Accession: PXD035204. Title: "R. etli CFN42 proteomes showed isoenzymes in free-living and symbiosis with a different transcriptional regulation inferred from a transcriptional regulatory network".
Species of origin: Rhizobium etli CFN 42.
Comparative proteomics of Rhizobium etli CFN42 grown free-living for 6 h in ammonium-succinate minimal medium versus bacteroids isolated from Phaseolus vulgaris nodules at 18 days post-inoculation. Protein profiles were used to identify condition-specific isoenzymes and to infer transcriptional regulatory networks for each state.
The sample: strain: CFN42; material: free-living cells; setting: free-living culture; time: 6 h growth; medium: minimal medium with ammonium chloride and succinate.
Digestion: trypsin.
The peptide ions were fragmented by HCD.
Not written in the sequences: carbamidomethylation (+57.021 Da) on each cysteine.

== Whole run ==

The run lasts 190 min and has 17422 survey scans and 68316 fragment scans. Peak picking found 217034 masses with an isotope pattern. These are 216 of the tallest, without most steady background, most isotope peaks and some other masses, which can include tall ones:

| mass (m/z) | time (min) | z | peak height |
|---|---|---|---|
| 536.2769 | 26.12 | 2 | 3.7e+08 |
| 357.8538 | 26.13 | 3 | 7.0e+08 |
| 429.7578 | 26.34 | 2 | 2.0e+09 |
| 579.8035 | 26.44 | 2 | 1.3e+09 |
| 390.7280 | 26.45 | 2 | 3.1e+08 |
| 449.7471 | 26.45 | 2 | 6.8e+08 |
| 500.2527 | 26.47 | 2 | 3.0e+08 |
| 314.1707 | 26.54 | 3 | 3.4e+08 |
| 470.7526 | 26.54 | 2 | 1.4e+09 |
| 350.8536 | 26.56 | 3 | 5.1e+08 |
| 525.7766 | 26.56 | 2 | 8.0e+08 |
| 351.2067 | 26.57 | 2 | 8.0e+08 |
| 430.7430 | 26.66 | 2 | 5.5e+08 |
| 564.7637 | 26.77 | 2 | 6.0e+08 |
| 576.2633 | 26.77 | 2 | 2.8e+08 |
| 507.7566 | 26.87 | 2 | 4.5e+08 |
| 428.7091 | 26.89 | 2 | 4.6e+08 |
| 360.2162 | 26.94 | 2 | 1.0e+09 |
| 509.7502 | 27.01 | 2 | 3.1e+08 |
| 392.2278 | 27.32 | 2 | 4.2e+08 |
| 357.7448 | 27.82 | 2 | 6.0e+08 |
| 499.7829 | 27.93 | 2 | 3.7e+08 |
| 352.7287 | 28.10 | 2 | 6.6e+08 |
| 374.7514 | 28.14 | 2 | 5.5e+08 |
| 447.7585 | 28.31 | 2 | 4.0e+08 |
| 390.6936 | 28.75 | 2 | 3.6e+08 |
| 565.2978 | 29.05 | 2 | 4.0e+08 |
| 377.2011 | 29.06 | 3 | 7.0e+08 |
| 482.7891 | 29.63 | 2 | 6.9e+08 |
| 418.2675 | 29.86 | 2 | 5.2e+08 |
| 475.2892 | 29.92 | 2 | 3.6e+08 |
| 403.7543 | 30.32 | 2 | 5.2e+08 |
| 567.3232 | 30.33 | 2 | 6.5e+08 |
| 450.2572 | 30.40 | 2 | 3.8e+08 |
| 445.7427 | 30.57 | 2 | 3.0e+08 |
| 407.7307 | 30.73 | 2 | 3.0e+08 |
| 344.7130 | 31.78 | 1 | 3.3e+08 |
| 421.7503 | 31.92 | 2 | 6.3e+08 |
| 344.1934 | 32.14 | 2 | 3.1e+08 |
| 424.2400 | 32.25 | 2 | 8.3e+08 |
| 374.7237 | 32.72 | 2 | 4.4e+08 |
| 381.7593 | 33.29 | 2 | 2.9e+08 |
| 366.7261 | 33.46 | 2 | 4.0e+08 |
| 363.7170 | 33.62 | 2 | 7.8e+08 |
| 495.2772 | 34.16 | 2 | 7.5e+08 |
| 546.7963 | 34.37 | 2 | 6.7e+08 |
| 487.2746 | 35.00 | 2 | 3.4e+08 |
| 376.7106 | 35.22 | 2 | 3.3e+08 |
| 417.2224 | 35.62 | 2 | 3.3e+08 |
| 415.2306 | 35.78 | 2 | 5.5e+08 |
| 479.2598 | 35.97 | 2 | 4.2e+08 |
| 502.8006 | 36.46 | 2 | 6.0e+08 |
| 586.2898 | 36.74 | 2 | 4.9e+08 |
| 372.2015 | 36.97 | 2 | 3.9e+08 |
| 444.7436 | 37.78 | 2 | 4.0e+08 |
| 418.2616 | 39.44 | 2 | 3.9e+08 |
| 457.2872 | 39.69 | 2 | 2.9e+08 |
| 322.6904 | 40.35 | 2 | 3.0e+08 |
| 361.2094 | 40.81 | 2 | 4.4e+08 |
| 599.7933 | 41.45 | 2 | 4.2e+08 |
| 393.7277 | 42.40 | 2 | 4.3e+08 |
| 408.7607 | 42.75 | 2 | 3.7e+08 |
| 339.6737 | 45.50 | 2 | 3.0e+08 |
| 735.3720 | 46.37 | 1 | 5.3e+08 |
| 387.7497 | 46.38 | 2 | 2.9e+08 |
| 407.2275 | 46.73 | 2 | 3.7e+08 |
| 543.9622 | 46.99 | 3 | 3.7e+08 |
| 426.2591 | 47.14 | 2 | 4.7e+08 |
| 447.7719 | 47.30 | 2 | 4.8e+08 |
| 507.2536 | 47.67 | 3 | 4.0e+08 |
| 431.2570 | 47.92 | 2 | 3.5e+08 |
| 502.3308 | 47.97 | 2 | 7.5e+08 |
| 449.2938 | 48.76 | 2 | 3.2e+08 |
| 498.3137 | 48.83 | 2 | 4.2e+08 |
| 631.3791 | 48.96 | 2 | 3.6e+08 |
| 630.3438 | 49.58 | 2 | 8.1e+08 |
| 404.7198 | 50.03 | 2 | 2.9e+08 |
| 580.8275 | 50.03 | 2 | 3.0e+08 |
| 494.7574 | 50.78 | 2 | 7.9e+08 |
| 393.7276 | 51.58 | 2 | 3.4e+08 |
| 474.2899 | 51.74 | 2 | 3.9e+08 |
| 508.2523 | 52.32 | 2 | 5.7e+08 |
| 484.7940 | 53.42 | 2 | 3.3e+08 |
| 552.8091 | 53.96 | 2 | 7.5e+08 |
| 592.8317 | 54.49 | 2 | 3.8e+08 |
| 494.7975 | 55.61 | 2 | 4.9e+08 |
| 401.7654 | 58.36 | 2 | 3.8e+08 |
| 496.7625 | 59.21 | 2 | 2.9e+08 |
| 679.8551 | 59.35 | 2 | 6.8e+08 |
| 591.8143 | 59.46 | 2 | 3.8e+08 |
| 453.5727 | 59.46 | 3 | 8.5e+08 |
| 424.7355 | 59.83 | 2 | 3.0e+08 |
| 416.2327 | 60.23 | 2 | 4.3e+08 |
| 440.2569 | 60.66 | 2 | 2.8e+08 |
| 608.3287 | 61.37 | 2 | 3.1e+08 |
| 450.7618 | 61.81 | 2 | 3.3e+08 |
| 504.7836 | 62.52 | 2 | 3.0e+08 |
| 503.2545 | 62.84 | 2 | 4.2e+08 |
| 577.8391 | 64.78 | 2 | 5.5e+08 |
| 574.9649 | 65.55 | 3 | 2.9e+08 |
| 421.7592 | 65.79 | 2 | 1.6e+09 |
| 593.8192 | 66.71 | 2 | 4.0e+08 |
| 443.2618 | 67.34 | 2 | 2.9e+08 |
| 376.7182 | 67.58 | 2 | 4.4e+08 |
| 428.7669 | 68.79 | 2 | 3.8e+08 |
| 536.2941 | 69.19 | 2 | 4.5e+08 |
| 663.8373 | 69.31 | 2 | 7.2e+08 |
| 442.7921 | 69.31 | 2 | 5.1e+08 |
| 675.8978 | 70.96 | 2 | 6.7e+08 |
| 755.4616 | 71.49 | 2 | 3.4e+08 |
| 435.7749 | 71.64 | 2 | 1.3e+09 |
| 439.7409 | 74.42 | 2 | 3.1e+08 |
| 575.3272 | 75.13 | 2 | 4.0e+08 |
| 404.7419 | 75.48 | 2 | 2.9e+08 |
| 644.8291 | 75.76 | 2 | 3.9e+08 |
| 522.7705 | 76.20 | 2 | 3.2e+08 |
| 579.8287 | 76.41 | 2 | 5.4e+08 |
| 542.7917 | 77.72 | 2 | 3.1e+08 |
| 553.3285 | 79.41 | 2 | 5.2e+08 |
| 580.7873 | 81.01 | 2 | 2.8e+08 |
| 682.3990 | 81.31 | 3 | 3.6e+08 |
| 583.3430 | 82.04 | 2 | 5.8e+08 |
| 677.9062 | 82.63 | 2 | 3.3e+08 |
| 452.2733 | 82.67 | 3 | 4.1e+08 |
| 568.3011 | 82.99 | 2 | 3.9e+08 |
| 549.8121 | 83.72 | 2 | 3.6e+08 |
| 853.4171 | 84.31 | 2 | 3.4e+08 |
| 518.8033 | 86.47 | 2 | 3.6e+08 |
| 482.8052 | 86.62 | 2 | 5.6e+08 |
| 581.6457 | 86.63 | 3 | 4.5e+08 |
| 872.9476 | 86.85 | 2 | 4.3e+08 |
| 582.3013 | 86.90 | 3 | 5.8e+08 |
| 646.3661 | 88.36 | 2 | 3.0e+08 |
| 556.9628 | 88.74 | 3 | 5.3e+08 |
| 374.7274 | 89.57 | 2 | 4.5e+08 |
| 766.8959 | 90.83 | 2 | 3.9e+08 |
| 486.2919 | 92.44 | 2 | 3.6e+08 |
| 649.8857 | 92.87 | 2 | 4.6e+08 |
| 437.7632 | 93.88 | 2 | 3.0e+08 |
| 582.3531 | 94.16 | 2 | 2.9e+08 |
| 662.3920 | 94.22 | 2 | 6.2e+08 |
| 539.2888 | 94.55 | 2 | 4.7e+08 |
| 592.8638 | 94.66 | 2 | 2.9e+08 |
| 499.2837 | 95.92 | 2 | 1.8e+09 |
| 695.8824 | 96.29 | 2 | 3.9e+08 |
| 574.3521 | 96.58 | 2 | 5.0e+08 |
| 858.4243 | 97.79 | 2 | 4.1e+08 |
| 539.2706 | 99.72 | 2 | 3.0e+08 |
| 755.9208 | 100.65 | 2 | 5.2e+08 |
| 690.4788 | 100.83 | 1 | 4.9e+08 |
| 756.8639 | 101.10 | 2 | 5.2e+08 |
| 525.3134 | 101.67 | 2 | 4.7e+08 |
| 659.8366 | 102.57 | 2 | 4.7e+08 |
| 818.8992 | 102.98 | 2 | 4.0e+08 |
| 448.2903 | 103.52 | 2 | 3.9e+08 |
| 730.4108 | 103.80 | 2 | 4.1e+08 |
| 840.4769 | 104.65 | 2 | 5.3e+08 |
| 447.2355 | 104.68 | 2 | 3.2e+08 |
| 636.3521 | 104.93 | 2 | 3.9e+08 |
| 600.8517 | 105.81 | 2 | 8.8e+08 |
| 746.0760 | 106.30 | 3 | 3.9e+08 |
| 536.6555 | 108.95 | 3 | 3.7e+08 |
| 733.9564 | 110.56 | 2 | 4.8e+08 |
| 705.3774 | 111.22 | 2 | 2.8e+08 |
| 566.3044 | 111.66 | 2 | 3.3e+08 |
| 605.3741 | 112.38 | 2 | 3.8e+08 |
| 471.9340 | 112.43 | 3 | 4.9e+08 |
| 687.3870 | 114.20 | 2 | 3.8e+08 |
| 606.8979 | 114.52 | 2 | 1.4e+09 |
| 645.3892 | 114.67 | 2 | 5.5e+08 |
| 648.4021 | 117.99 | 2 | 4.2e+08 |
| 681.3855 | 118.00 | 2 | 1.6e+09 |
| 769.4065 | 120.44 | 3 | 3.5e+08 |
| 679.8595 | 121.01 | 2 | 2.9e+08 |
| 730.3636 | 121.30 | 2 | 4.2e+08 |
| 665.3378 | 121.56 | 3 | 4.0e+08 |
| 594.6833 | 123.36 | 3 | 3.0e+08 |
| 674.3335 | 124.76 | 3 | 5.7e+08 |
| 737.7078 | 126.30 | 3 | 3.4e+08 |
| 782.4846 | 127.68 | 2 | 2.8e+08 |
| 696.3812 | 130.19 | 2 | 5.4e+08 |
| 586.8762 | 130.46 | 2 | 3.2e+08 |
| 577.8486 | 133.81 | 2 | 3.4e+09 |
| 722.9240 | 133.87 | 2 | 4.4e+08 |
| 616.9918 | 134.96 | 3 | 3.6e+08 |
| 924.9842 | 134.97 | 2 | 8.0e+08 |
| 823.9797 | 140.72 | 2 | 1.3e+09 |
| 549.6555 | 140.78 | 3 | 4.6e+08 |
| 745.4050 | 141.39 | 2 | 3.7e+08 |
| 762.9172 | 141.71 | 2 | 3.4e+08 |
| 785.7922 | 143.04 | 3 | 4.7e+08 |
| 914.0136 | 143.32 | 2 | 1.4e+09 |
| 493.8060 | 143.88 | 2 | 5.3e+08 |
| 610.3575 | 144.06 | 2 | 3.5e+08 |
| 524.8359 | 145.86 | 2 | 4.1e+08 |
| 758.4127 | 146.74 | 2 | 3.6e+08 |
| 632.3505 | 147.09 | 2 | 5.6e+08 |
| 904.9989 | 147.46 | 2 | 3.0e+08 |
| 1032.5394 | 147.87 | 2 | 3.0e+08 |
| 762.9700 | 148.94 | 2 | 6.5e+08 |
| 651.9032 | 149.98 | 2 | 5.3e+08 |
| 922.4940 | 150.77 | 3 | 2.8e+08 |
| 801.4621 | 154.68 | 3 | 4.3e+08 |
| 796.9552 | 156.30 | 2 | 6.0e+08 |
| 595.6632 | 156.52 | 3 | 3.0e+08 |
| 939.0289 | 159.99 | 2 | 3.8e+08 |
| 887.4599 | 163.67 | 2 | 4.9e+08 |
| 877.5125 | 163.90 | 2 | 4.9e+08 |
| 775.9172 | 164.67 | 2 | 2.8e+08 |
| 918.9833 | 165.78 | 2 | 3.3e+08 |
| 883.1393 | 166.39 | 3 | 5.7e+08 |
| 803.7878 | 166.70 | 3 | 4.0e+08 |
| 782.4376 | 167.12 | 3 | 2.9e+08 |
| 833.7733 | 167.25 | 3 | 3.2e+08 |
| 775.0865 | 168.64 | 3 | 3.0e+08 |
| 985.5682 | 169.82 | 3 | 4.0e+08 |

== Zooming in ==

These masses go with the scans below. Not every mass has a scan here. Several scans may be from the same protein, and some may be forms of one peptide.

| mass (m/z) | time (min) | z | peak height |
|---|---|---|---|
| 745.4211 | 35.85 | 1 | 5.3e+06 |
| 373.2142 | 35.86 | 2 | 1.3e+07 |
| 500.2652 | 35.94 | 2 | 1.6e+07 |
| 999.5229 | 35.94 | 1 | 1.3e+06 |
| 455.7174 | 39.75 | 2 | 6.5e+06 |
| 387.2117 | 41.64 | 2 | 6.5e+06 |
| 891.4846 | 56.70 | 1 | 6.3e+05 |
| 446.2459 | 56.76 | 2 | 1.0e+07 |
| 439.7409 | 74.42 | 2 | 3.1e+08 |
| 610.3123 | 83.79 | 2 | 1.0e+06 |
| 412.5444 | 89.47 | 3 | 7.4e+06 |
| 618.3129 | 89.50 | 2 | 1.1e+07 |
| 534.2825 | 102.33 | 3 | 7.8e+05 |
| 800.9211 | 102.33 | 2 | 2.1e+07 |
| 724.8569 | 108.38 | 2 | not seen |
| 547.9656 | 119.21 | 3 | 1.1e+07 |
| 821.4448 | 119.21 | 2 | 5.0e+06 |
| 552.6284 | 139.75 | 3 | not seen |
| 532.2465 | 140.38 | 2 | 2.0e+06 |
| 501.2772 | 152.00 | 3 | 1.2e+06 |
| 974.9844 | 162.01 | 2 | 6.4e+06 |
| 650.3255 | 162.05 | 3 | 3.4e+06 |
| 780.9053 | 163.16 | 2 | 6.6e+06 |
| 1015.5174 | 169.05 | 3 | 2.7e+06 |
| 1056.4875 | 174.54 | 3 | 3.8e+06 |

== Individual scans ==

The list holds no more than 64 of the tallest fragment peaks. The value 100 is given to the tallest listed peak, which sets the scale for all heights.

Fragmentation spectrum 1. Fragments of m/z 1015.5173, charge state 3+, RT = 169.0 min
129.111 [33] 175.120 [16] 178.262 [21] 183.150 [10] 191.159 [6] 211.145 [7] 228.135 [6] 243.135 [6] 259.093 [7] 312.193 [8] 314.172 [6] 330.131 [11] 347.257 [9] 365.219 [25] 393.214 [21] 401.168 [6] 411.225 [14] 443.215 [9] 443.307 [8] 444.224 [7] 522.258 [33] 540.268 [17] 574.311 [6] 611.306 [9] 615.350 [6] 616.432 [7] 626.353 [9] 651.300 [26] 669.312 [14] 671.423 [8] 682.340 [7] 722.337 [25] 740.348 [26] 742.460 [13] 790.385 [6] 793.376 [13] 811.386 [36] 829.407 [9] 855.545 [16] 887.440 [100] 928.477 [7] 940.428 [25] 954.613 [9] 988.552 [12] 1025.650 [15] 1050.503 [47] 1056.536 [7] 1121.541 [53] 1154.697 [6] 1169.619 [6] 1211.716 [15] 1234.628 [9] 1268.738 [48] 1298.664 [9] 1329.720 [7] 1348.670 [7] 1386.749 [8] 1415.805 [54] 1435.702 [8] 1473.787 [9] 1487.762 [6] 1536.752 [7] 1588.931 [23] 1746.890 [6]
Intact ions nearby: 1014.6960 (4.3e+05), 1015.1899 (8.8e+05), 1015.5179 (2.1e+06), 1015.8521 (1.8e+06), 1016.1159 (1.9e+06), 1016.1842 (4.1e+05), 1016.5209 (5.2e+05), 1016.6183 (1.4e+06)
Annotation:
  175.120 y1
  312.193 internal PIT
  444.224 y7^2
  574.311 y4
  626.353 internal PITSNL
  790.385 y6
  829.407 b8
  887.440 y7
  928.477 b9
  1050.503 y8
  1056.536 b10
  1121.541 y9
  1169.619 b11
  1234.628 y10
  1298.664 b12
  1348.670 y11
  1435.702 y12
  1536.752 y13
  1746.890 y15
Suggested sequence: ISTEANNVVQLEPITSNLAYPSENWVR 99%
From: Flagellar protein FliL (fliL, Q2KCF4)

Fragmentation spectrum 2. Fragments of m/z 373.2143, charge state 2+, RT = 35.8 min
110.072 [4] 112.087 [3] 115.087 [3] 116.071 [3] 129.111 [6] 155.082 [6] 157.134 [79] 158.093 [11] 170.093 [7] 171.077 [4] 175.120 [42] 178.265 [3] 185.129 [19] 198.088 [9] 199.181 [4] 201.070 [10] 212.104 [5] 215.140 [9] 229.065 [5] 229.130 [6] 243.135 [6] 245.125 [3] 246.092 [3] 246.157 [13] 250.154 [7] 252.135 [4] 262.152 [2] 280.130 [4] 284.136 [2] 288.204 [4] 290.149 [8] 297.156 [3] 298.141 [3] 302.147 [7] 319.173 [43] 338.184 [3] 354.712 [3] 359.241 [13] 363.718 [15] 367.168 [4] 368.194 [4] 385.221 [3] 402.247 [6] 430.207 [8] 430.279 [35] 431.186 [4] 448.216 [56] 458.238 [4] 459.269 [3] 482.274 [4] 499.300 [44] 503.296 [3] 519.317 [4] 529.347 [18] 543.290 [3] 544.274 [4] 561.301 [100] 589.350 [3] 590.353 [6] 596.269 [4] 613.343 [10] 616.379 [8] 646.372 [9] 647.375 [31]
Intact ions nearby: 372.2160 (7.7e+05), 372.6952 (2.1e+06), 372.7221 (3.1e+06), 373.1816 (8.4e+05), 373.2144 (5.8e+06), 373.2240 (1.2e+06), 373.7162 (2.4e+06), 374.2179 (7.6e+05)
Annotation:
  112.087 Imm-R-17
  157.134 a2
  158.093 y1-17
  175.120 y1
  185.129 b2
  215.140 internal IE-28
  243.135 internal IE
  245.125 y2-17
  262.152 y2
  302.147 y3-17
  319.173 y3
  430.207 y4-18
  431.186 y4-17
  448.216 y4
  543.290 y5-18
  544.274 y5-17
  561.301 y5
Suggested sequence: AIIEGSR 85%
From: Alpha-1,4 glucan phosphorylase (glgP, Q2K488)

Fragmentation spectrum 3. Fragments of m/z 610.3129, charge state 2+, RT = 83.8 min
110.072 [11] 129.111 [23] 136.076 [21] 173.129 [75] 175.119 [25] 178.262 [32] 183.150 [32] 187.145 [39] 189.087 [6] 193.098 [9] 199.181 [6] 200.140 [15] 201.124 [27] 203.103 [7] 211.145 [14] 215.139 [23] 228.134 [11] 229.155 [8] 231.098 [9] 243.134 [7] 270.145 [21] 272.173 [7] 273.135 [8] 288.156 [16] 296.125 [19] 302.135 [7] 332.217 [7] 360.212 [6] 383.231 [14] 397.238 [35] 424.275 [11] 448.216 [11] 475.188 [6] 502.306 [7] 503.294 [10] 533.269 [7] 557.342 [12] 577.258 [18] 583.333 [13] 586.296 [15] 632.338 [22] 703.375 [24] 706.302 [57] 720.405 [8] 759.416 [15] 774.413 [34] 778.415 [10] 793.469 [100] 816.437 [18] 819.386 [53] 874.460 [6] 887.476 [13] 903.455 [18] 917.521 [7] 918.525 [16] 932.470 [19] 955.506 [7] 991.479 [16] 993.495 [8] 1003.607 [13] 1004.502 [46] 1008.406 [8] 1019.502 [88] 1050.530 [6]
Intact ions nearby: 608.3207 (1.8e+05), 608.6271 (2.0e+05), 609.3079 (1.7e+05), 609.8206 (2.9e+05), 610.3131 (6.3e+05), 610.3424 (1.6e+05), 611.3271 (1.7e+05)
Annotation:
  173.129 a2
  175.119 y1
  201.124 b2
  270.145 b3-18
  288.156 b3
  383.231 b4-18
  448.216 y4
  577.258 y5
  706.302 y6
  819.386 y7
  932.470 y8
  1019.502 y9
Suggested sequence: SISLIEESGER 99%
From: Alpha-1,4 glucan phosphorylase (glgP, Q2K488)
Further peaks fit a co-eluting peptide: TLTEAAESLGAR [z=2] - b2 215.139, y5 503.294, y6 632.338, y7 703.375, y8 774.413, y9 903.455, y10 1004.502

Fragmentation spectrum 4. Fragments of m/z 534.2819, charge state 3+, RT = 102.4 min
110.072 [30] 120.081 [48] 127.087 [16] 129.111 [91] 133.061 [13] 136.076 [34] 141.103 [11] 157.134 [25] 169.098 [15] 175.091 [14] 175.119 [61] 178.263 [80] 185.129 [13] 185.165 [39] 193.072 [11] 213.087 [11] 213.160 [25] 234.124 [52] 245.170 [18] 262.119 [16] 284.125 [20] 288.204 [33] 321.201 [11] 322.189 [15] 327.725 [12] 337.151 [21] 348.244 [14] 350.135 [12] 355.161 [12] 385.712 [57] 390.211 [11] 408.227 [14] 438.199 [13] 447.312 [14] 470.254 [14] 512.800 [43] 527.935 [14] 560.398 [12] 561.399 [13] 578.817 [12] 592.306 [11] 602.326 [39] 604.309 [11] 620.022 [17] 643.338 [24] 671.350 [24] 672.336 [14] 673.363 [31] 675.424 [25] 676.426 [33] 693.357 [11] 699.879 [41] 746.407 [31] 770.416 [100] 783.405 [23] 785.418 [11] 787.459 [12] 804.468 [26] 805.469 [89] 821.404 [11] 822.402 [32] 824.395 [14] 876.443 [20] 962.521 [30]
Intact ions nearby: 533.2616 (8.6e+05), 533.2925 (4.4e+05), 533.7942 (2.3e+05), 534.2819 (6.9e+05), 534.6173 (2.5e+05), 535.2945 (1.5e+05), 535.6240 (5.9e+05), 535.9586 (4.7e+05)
Annotation:
  136.076 Imm-Y
  175.119 y1
  185.165 a2
  213.160 b2
  284.125 internal PAD
  288.204 y2
  355.161 internal PADA
  385.712 y7^2
  602.326 y5
  604.309 y12-18^2
  673.363 y6
  770.416 y7
Suggested sequence: VLYPADATPAGQELR 90%
From: Alpha-1,4 glucan phosphorylase (glgP, Q2K488)

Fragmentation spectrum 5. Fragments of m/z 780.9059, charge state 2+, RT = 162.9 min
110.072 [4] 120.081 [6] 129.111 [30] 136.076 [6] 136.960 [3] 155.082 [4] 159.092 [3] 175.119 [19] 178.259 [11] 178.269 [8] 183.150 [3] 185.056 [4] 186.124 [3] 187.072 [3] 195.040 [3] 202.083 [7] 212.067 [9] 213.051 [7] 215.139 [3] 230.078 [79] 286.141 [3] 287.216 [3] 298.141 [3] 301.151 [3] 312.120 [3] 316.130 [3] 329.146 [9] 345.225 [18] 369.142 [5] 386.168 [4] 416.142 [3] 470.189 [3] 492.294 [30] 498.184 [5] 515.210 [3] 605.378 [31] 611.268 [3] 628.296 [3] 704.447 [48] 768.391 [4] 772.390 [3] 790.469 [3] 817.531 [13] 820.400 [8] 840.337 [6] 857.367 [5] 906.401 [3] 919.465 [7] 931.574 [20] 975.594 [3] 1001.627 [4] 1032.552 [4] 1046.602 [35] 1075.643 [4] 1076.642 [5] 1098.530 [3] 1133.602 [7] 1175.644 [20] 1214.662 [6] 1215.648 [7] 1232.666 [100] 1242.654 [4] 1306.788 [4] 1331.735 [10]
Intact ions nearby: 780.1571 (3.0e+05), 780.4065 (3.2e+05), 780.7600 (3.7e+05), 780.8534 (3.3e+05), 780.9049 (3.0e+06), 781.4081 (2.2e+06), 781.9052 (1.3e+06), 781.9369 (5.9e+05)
Annotation:
  120.081 Imm-F
  175.119 y1
  187.072 internal GE
  202.083 a2
  212.067 b2-18
  213.051 b2-17
  230.078 b2
  286.141 internal VGE
  301.151 a3
  312.120 b3-17
  329.146 b3
  345.225 y3
  369.142 b4-17
  386.168 b4
  416.142 internal GEDN
  492.294 y4
  498.184 b5-17
  515.210 b5
  605.378 y5
  704.447 y6
  772.390 parent-17^2
  817.531 y7
  840.337 b8-17
  857.367 b8
  931.574 y8
  1046.602 y9
  1175.644 y10
  1214.662 y11-18
  1215.648 y11-17
  1232.666 y11
  1331.735 y12
Suggested sequence: DNVGEDNIVIFGLR 99%
From: Alpha-1,4 glucan phosphorylase (glgP, Q2K488)

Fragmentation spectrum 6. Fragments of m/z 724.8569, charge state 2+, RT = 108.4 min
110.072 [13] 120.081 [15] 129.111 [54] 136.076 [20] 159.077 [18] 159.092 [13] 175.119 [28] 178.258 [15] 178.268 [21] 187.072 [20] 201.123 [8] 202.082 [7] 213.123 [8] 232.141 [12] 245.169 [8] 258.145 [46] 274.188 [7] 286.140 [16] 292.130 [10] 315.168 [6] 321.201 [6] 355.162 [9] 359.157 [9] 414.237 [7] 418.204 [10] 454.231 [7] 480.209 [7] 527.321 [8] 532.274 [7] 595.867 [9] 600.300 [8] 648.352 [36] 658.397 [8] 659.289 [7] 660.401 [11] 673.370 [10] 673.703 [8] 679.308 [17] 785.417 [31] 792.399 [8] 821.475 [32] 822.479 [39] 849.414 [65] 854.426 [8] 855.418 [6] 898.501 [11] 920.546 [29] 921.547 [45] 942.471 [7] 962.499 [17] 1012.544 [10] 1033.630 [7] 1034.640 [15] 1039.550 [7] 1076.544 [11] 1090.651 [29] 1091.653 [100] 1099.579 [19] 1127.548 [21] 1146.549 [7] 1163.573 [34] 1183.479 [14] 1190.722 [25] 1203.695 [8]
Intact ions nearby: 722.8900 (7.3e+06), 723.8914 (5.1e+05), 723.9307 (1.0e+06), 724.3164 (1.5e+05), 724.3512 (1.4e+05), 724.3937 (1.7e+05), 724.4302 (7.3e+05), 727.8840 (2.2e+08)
Annotation:
  159.077 a2
  175.119 y1
  187.072 b2
  258.145 a3
  274.188 y2
  286.140 b3
  315.168 internal SNL
  355.162 b4-18
  414.237 internal VSNL
  532.274 y4
  600.300 b6
  679.308 y5
  785.417 y7-64
  792.399 y6
  849.414 y7
  898.501 y8-64
  962.499 y8
  1012.544 y9-64
  1076.544 y9
  1099.579 y10-64
  1146.549 y10-17
  1163.573 y10
Suggested sequence: DAVSNLGLM[+15.9949]EEVR 99%
From: Alpha-1,4 glucan phosphorylase (glgP, Q2K488)

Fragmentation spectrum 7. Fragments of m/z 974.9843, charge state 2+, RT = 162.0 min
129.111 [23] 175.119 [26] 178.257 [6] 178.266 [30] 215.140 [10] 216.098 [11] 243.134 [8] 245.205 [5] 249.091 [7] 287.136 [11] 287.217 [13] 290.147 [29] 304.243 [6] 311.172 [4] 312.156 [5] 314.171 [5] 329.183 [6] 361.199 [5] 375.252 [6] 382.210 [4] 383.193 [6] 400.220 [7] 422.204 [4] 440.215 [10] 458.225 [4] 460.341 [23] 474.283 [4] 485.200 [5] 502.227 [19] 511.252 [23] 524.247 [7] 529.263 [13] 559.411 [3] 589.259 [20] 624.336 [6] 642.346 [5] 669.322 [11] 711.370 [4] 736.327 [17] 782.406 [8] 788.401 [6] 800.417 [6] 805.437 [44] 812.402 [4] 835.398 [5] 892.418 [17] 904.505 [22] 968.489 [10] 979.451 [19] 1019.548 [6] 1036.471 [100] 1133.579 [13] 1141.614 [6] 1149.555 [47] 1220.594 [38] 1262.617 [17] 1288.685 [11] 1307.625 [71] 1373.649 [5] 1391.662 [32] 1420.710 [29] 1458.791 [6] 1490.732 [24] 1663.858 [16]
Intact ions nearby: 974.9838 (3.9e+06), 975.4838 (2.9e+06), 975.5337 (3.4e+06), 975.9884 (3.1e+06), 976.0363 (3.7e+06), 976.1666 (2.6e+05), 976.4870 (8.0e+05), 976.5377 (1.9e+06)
Annotation:
  175.119 y1
  215.140 a2
  216.098 internal SQ
  243.134 b2
  287.136 internal SQA
  290.147 y2
  311.172 internal LSQ-18
  312.156 b3-18
  329.183 internal LSQ
  400.220 internal LSQA
  440.215 b4-18
  458.225 b4
  485.200 y4-17
  502.227 y4
  511.252 b5-18
  529.263 b5
  589.259 y5
  624.336 b6-18
  642.346 b6
  711.370 b7-18
  736.327 y6
  782.406 b8-18
  800.417 b8
  835.398 y7
  892.418 y8
  979.451 y9
  1036.471 y10
  1149.555 y11
  1220.594 y12
  1307.625 y13
  1420.710 y14
Suggested sequence: ELSQALSAIGSGVFSPDDR 99%
From: Alpha-1,4 glucan phosphorylase (glgP, Q2K488)

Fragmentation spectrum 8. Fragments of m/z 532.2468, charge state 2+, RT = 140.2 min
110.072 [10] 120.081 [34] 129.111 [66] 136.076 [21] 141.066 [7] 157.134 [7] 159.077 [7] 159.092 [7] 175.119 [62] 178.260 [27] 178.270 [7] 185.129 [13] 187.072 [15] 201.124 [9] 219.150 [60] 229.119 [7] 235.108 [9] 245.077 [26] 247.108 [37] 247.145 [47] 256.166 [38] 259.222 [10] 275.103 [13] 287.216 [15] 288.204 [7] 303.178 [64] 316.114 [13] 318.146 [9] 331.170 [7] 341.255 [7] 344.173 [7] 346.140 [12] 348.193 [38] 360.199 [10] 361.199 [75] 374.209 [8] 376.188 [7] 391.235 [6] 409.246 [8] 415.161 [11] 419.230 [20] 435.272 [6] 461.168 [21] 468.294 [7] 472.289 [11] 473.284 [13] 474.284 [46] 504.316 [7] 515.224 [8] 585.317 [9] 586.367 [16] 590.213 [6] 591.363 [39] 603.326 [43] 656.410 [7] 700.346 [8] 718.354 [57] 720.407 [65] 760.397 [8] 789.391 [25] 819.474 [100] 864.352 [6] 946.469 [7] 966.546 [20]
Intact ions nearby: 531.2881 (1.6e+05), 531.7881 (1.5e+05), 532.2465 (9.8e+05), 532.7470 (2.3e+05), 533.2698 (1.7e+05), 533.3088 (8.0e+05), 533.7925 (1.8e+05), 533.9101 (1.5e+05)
Annotation:
  136.076 Imm-Y
  159.092 Imm-W
  175.119 y1
  247.108 a2
  275.103 b2
  316.114 internal ADE
  318.146 a3
  344.173 y2-17
  346.140 b3
  361.199 y2
  461.168 b4
  474.284 y3
  585.317 y4-18
  590.213 b5
  603.326 y4
  700.346 y5-18
  718.354 y5
  789.391 y6
Suggested sequence: [-17.0265]-QYADEIWR 99%
From: Alpha-1,4 glucan phosphorylase (glgP, Q2K488)

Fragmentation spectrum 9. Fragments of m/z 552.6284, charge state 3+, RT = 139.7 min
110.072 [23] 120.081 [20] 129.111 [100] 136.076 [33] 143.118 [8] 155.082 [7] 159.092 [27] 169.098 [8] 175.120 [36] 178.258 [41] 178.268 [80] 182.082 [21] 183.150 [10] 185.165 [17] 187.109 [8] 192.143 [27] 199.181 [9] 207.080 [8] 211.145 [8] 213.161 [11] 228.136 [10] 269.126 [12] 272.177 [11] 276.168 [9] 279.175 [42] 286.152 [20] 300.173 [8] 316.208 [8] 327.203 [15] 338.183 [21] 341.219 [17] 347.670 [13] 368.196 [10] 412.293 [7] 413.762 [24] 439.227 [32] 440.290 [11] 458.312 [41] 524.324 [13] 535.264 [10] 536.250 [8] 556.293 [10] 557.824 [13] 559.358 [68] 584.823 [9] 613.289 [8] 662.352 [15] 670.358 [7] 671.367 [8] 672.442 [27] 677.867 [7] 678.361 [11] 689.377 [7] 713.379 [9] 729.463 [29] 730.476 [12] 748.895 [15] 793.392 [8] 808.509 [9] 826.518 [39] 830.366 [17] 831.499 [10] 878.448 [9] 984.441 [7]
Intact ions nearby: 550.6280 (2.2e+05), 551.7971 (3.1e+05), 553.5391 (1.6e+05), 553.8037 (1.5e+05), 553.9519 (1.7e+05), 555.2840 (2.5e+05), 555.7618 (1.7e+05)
Annotation:
  159.092 Imm-W
  175.120 y1
  269.126 internal NPG
  272.177 a2
  300.173 b2
  413.762 y8^2
  458.312 y4
  556.293 b4
  559.358 y5
  672.442 y6
  729.463 y7
  808.509 y8-18
  826.518 y8
  830.366 b6
  984.441 b8
Suggested sequence: WLQQCNPGLTGLIR 99%
From: Alpha-1,4 glucan phosphorylase (glgP, Q2K488)

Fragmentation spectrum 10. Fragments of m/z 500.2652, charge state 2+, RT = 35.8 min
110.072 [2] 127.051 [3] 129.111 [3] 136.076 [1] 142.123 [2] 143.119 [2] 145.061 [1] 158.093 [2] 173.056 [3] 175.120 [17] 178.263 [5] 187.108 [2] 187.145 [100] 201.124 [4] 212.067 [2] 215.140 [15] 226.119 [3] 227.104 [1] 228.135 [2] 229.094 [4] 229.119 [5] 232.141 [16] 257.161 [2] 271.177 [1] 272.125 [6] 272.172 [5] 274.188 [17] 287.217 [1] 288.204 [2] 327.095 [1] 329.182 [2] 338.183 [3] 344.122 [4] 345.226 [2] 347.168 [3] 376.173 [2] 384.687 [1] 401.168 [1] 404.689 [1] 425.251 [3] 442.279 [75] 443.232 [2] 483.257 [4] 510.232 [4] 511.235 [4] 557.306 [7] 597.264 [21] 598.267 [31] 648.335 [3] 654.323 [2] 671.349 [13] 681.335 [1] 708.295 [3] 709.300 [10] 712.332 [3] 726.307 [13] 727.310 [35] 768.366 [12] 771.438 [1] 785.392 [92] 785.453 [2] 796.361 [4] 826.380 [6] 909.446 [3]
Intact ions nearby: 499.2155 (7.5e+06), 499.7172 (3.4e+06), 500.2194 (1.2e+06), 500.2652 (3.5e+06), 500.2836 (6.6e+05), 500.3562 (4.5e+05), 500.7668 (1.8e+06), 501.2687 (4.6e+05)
Annotation:
  158.093 y1-17
  175.120 y1
  187.145 a2
  215.140 b2
  228.135 internal IN
  229.094 internal NN
  257.161 y2-17
  274.188 y2
  329.182 b3
  344.122 internal NND
  345.226 y3
  384.687 y7-17^2
  425.251 y4-17
  442.279 y4
  557.306 y5
  654.323 y6-17
  671.349 y6
  768.366 y7-17
  785.392 y7
Suggested sequence: TINNDPAVR 99%
From: Alpha-1,4 glucan phosphorylase (glgP, Q2K488)

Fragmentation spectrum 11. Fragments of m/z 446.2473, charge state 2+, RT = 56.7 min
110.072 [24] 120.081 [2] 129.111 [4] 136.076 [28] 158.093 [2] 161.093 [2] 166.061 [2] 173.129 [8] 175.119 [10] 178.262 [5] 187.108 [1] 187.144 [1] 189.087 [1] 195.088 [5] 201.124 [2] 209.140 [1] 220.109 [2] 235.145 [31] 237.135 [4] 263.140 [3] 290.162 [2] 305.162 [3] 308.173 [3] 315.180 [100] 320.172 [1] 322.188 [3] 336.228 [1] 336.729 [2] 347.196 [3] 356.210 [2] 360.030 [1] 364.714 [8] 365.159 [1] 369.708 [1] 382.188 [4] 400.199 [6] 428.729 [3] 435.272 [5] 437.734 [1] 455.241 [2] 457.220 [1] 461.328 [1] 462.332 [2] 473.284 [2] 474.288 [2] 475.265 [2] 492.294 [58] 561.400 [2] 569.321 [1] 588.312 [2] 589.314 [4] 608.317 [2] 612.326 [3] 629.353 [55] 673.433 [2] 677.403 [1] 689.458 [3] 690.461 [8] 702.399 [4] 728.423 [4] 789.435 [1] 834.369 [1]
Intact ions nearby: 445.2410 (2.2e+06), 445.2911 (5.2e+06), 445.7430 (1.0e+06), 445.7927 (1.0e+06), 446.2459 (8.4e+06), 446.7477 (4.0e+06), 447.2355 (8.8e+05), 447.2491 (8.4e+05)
Annotation:
  110.072 Imm-H
  120.081 Imm-F
  136.076 Imm-Y
  158.093 y1-17
  175.119 y1
  195.088 internal HG
  209.140 internal VH-28
  220.109 b4-18^2
  235.145 a2
  237.135 internal VH
  263.140 b2
  305.162 y2-17
  308.173 internal HGL
  315.180 y5^2
  322.188 y2
  364.714 y6^2
  382.188 b3-18
  400.199 b3
  435.272 y3
  437.734 parent-17^2
  455.241 internal HGLF
  457.220 b4
  475.265 y4-17
  492.294 y4
  612.326 y5-17
  629.353 y5
  728.423 y6
Suggested sequence: YVHGLFR 99%
From: Alpha-1,4 glucan phosphorylase (glgP, Q2K488)

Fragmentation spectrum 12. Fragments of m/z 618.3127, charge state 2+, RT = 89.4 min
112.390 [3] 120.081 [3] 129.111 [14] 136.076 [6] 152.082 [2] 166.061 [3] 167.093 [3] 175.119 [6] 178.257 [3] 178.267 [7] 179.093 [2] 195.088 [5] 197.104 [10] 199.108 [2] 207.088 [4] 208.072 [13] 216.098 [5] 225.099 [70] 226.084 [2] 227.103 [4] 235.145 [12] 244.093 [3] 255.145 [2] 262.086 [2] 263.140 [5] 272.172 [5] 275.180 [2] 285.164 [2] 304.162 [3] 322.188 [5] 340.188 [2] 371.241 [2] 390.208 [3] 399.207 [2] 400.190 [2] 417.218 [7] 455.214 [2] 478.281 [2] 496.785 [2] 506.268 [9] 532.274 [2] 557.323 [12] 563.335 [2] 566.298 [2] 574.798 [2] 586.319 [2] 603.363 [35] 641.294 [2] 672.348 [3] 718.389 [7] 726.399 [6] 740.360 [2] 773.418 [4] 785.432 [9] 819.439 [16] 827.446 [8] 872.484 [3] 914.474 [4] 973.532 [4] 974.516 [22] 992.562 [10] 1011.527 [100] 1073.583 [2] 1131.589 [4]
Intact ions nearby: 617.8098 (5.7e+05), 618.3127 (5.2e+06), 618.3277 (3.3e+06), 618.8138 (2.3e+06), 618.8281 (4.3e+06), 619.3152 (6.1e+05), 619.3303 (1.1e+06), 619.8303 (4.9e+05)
Annotation:
  175.119 y1
  197.104 a2
  199.108 internal PE-28
  207.088 b2-18
  225.099 b2
  227.103 internal PE
  255.145 y2-17
  272.172 y2
  340.188 internal PEL
  371.241 y3
  455.214 internal PELD
  506.268 y8^2
  557.323 y4
  574.798 y9^2
  641.294 internal PELDW
  672.348 y5
  740.360 internal PELDWV
  785.432 y6
  914.474 y7
  1011.527 y8
Suggested sequence: SHPELDWVPR 99%
From: Alpha-1,4 glucan phosphorylase (glgP, Q2K488)

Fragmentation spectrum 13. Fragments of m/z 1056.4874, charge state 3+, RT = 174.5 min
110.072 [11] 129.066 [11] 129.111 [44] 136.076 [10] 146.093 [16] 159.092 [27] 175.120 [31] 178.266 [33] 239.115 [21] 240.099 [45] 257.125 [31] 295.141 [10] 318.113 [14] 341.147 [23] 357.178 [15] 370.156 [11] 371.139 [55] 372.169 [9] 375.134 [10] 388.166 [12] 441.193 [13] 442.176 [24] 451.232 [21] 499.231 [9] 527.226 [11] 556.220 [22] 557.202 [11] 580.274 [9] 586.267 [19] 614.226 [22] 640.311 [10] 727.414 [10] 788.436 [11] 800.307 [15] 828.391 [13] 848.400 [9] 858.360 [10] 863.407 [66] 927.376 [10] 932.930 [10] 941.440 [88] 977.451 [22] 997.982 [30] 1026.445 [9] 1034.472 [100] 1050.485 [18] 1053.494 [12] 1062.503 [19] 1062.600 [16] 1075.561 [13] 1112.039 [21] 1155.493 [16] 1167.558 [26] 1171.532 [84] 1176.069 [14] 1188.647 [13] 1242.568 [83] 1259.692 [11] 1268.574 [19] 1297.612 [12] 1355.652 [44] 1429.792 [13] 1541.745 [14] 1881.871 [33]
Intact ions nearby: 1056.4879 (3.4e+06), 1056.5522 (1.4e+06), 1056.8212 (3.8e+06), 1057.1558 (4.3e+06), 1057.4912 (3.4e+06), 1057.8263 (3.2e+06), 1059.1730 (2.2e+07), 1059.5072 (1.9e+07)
Annotation:
  110.072 Imm-H
  159.092 Imm-W
  175.120 y1
  239.115 b2-18
  240.099 b2-17
  257.125 b2
  318.113 internal MAD
  341.147 internal PEN
  357.178 internal QVE
  370.156 b3-18
  371.139 b3-17
  372.169 internal GWQ
  375.134 internal MADG
  388.166 b3
  441.193 b4-18
  442.176 b4-17
  451.232 y3
  527.226 internal PENW
  556.220 b5-18
  557.202 b5-17
  580.274 y4
  586.267 y9^2
  614.226 b6-17
  640.311 internal PENWL
  800.307 b7-17
  828.391 y13^2
  863.407 y6
  927.376 b8-18
  932.930 y15-17^2
  941.440 y15^2
  977.451 y7
  997.982 y16^2
  1026.445 b9-18
  1034.472 y8
  1050.485 parent-18^3
  1053.494 y17-18^2
  1062.503 y17^2
  1112.039 y18^2
  1155.493 b10-18
  1167.558 y19-17^2
  1171.532 y9
  1176.069 y19^2
  1242.568 y10
  1268.574 b11-18
  1297.612 y21^2
  1355.652 y11
  1541.745 y12
  1881.871 y15
Suggested sequence: QQMADGWQVELPENWLAHGNPWEFER 99%
From: Alpha-1,4 glucan phosphorylase (glgP, Q2K488)

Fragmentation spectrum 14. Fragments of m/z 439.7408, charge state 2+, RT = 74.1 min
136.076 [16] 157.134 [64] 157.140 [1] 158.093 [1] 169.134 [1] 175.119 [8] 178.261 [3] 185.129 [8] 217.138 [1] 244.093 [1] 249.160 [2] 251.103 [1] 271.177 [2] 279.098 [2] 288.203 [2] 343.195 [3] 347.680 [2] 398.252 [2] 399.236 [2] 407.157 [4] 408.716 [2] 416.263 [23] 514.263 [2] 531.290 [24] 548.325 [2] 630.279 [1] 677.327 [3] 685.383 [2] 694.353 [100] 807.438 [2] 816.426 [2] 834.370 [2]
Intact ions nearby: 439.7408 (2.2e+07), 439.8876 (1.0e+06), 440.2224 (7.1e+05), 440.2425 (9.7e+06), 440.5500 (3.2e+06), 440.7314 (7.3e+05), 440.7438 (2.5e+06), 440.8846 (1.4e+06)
Annotation:
  136.076 Imm-Y
  157.134 a2
  158.093 y1-17
  175.119 y1
  185.129 b2
  244.093 internal DQ
  251.103 internal YD-28
  271.177 y2-17
  279.098 internal YD
  288.203 y2
  347.680 y5^2
  398.252 y3-18
  399.236 y3-17
  407.157 internal YDQ
  416.263 y3
  514.263 y4-17
  531.290 y4
  677.327 y5-17
  694.353 y5
  807.438 y6
Suggested sequence: ALYDQIR 55%; alternatively AIYDQLR 40%
From: Alpha-1,4 glucan phosphorylase (glgP, Q2K488)

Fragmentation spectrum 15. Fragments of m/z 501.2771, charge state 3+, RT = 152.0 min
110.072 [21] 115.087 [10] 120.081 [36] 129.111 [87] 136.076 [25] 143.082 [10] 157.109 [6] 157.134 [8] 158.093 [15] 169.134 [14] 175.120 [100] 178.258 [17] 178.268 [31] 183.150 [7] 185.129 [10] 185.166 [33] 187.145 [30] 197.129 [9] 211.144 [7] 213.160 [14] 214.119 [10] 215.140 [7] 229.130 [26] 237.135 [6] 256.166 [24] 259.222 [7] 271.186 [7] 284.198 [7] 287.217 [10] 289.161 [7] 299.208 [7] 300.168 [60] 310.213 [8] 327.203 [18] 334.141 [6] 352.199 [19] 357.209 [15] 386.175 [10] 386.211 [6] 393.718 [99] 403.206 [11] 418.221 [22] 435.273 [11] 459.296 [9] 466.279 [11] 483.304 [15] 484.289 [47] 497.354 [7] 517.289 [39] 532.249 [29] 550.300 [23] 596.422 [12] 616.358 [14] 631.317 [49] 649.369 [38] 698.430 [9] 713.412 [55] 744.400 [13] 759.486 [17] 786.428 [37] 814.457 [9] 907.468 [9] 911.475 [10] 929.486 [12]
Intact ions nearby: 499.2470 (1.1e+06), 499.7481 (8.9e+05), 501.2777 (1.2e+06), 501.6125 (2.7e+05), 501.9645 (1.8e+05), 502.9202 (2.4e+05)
Annotation:
  120.081 Imm-F
  157.109 y1-18
  158.093 y1-17
  175.120 y1
  185.166 a2
  213.160 b2
  214.119 internal AAA
  256.166 internal IAA
  284.198 b3
  300.168 y5-17^2
  327.203 internal IAAA
  334.141 internal AFD
  357.209 y6^2
  418.221 y3
  517.289 y4
  616.358 y5
  713.412 y6
  814.457 y7
  911.475 y8-18
  929.486 y8
Suggested sequence: VIAAAFDTPVVGWR 99%
From: Alpha-1,4 glucan phosphorylase (glgP, Q2K488)

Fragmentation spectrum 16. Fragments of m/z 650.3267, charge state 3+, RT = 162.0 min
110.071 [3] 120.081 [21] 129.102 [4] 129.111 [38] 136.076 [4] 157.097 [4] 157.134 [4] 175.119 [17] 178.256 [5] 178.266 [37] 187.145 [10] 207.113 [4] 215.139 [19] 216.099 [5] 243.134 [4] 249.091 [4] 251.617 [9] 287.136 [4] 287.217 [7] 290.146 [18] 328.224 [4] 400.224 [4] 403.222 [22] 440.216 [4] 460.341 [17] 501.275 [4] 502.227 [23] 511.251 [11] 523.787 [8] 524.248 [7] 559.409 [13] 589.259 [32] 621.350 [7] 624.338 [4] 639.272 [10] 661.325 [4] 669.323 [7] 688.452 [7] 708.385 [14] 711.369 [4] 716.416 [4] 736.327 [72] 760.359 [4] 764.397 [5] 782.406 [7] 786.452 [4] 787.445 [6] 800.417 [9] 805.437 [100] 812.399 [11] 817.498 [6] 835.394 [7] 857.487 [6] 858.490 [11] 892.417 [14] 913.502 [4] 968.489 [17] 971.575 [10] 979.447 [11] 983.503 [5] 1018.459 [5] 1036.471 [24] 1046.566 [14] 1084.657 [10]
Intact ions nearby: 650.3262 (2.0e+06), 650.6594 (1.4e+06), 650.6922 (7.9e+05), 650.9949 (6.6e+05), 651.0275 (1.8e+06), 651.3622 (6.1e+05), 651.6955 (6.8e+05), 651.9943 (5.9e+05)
The same neutral mass as scan 7, in a different charge state and at about the same time. Recurring here: scan 7's y2, y4, y5, y6, y7, y8, y9 and y10.
Annotation:
  120.081 Imm-F
  129.102 internal GV-28
  157.097 internal GV
  175.119 y1
  215.139 a2
  216.099 internal SQ
  243.134 b2
  251.617 y4^2
  287.136 internal SQA
  290.146 y2
  440.216 b4-18
  502.227 y4
  511.251 b5-18
  589.259 y5
  624.338 b6-18
  711.369 b7-18
  736.327 y6
  782.406 b8-18
  800.417 b8
  835.394 y7
  892.417 y8
  913.502 b9
  979.447 y9
  1018.459 y10-18
  1036.471 y10
Suggested sequence: ELSQALSAIGSGVFSPDDR 99%
From: Alpha-1,4 glucan phosphorylase (glgP, Q2K488)

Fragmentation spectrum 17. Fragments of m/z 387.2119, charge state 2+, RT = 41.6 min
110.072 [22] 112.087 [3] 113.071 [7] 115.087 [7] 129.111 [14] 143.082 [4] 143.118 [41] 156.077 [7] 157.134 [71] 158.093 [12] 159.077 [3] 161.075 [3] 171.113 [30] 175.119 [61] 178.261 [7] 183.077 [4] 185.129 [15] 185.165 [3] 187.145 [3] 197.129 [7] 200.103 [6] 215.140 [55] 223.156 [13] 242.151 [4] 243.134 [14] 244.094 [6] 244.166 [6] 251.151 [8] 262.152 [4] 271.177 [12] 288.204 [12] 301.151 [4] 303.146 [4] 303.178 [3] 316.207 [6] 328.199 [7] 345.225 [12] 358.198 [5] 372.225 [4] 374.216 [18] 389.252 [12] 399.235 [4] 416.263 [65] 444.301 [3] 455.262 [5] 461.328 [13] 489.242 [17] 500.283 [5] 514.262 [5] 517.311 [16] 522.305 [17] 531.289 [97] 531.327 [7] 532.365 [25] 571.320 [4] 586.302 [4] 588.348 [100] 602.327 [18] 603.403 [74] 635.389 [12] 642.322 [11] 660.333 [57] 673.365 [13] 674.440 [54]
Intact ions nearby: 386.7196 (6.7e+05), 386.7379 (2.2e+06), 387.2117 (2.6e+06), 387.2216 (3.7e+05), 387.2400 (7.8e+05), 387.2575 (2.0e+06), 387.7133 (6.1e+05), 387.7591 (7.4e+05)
Annotation:
  112.087 Imm-R-17
  158.093 y1-17
  175.119 y1
  215.140 a2
  243.134 b2
  244.094 internal GAD
  271.177 y2-17
  288.204 y2
  514.262 y5-17
  531.289 y5
  642.322 y6-18
  660.333 y6
Suggested sequence: LEGADIR 50%
From: Probable glycosyltransferase protein (RHE_CH01354, Q2KAH9), if the peptide is right

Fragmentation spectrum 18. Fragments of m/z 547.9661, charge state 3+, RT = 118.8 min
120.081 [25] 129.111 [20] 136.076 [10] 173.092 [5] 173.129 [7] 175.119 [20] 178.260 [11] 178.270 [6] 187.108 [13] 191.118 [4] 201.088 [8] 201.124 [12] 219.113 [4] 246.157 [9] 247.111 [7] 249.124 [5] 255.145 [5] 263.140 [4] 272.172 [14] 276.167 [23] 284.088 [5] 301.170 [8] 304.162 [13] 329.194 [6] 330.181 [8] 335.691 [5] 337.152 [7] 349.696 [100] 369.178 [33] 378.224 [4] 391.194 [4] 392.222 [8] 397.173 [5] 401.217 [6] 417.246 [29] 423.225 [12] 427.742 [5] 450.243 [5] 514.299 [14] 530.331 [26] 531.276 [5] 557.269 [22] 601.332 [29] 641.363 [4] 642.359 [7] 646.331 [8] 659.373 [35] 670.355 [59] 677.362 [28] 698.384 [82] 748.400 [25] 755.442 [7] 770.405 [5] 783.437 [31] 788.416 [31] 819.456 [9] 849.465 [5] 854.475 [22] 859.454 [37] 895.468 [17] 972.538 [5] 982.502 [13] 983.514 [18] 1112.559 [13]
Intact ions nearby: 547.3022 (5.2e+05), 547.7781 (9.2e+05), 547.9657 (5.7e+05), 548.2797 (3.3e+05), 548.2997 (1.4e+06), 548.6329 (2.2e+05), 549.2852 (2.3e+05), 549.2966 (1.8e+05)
Annotation:
  175.119 y1
  304.162 y2
  392.222 b7^2
  417.246 y3
  427.742 b8^2
  530.331 y4
  557.269 b5
  641.363 y5-18
  642.359 a6
  659.373 y5
  670.355 b6
  755.442 a7
  770.405 y6-18
  783.437 b7
  788.416 y6
  854.475 b8
  859.454 y7
  972.538 y8
  983.514 b9
  1112.559 b10
Suggested sequence: SSRPEILAEEIIER 99%
From: Alpha-1,4 glucan phosphorylase (glgP, Q2K488)

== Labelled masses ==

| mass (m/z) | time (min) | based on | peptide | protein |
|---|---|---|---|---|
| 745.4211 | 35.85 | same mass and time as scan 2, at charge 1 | AIIEGSR | glgP |
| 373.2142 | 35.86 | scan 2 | AIIEGSR | glgP |
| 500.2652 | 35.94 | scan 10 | TINNDPAVR | glgP |
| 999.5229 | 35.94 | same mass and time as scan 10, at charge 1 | TINNDPAVR | glgP |
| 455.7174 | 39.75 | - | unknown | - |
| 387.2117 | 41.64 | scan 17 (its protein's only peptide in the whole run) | LEGADIR (uncertain) | Probable glycosyltransferase protein (Q2KAH9), if the peptide is right (rests on one peptide) |
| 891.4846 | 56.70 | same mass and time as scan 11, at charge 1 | YVHGLFR | glgP |
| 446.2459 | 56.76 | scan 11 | YVHGLFR | glgP |
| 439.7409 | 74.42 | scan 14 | ALYDQIR (I or L uncertain) | glgP |
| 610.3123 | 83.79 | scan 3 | SISLIEESGER | glgP |
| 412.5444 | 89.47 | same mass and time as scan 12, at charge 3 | SHPELDWVPR | glgP |
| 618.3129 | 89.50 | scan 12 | SHPELDWVPR | glgP |
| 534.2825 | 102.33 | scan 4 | VLYPADATPAGQELR | glgP |
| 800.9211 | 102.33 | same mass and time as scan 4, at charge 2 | VLYPADATPAGQELR | glgP |
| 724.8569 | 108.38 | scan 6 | DAVSNLGLM[+15.9949]EEVR | glgP |
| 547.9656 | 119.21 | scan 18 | SSRPEILAEEIIER | glgP |
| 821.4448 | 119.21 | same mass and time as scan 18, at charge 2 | SSRPEILAEEIIER | glgP |
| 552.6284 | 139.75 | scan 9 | WLQQCNPGLTGLIR | glgP |
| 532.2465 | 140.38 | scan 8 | [-17.0265]-QYADEIWR | glgP |
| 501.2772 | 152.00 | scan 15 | VIAAAFDTPVVGWR | glgP |
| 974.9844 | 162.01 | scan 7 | ELSQALSAIGSGVFSPDDR | glgP |
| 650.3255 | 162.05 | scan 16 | ELSQALSAIGSGVFSPDDR | glgP |
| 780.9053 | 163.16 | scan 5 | DNVGEDNIVIFGLR | glgP |
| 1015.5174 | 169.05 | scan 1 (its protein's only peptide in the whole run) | ISTEANNVVQLEPITSNLAYPSENWVR | fliL (rests on one peptide) |
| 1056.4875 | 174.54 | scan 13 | QQMADGWQVELPENWLAHGNPWEFER | glgP |

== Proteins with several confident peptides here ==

- Scans 2, 3, 4, 5, 6, 7, 8, 9, 10, 11, 12, 13, 14, 15, 16 and 18: 15 peptides of Alpha-1,4 glucan phosphorylase (glgP, Q2K488). These scans cover residues 16-29, 92-104, 156-188, 221-234, 278-292, 419-429, 483-496, 577-593, 621-629, 693-706, 722-747 and 811-818 of its 820 residues.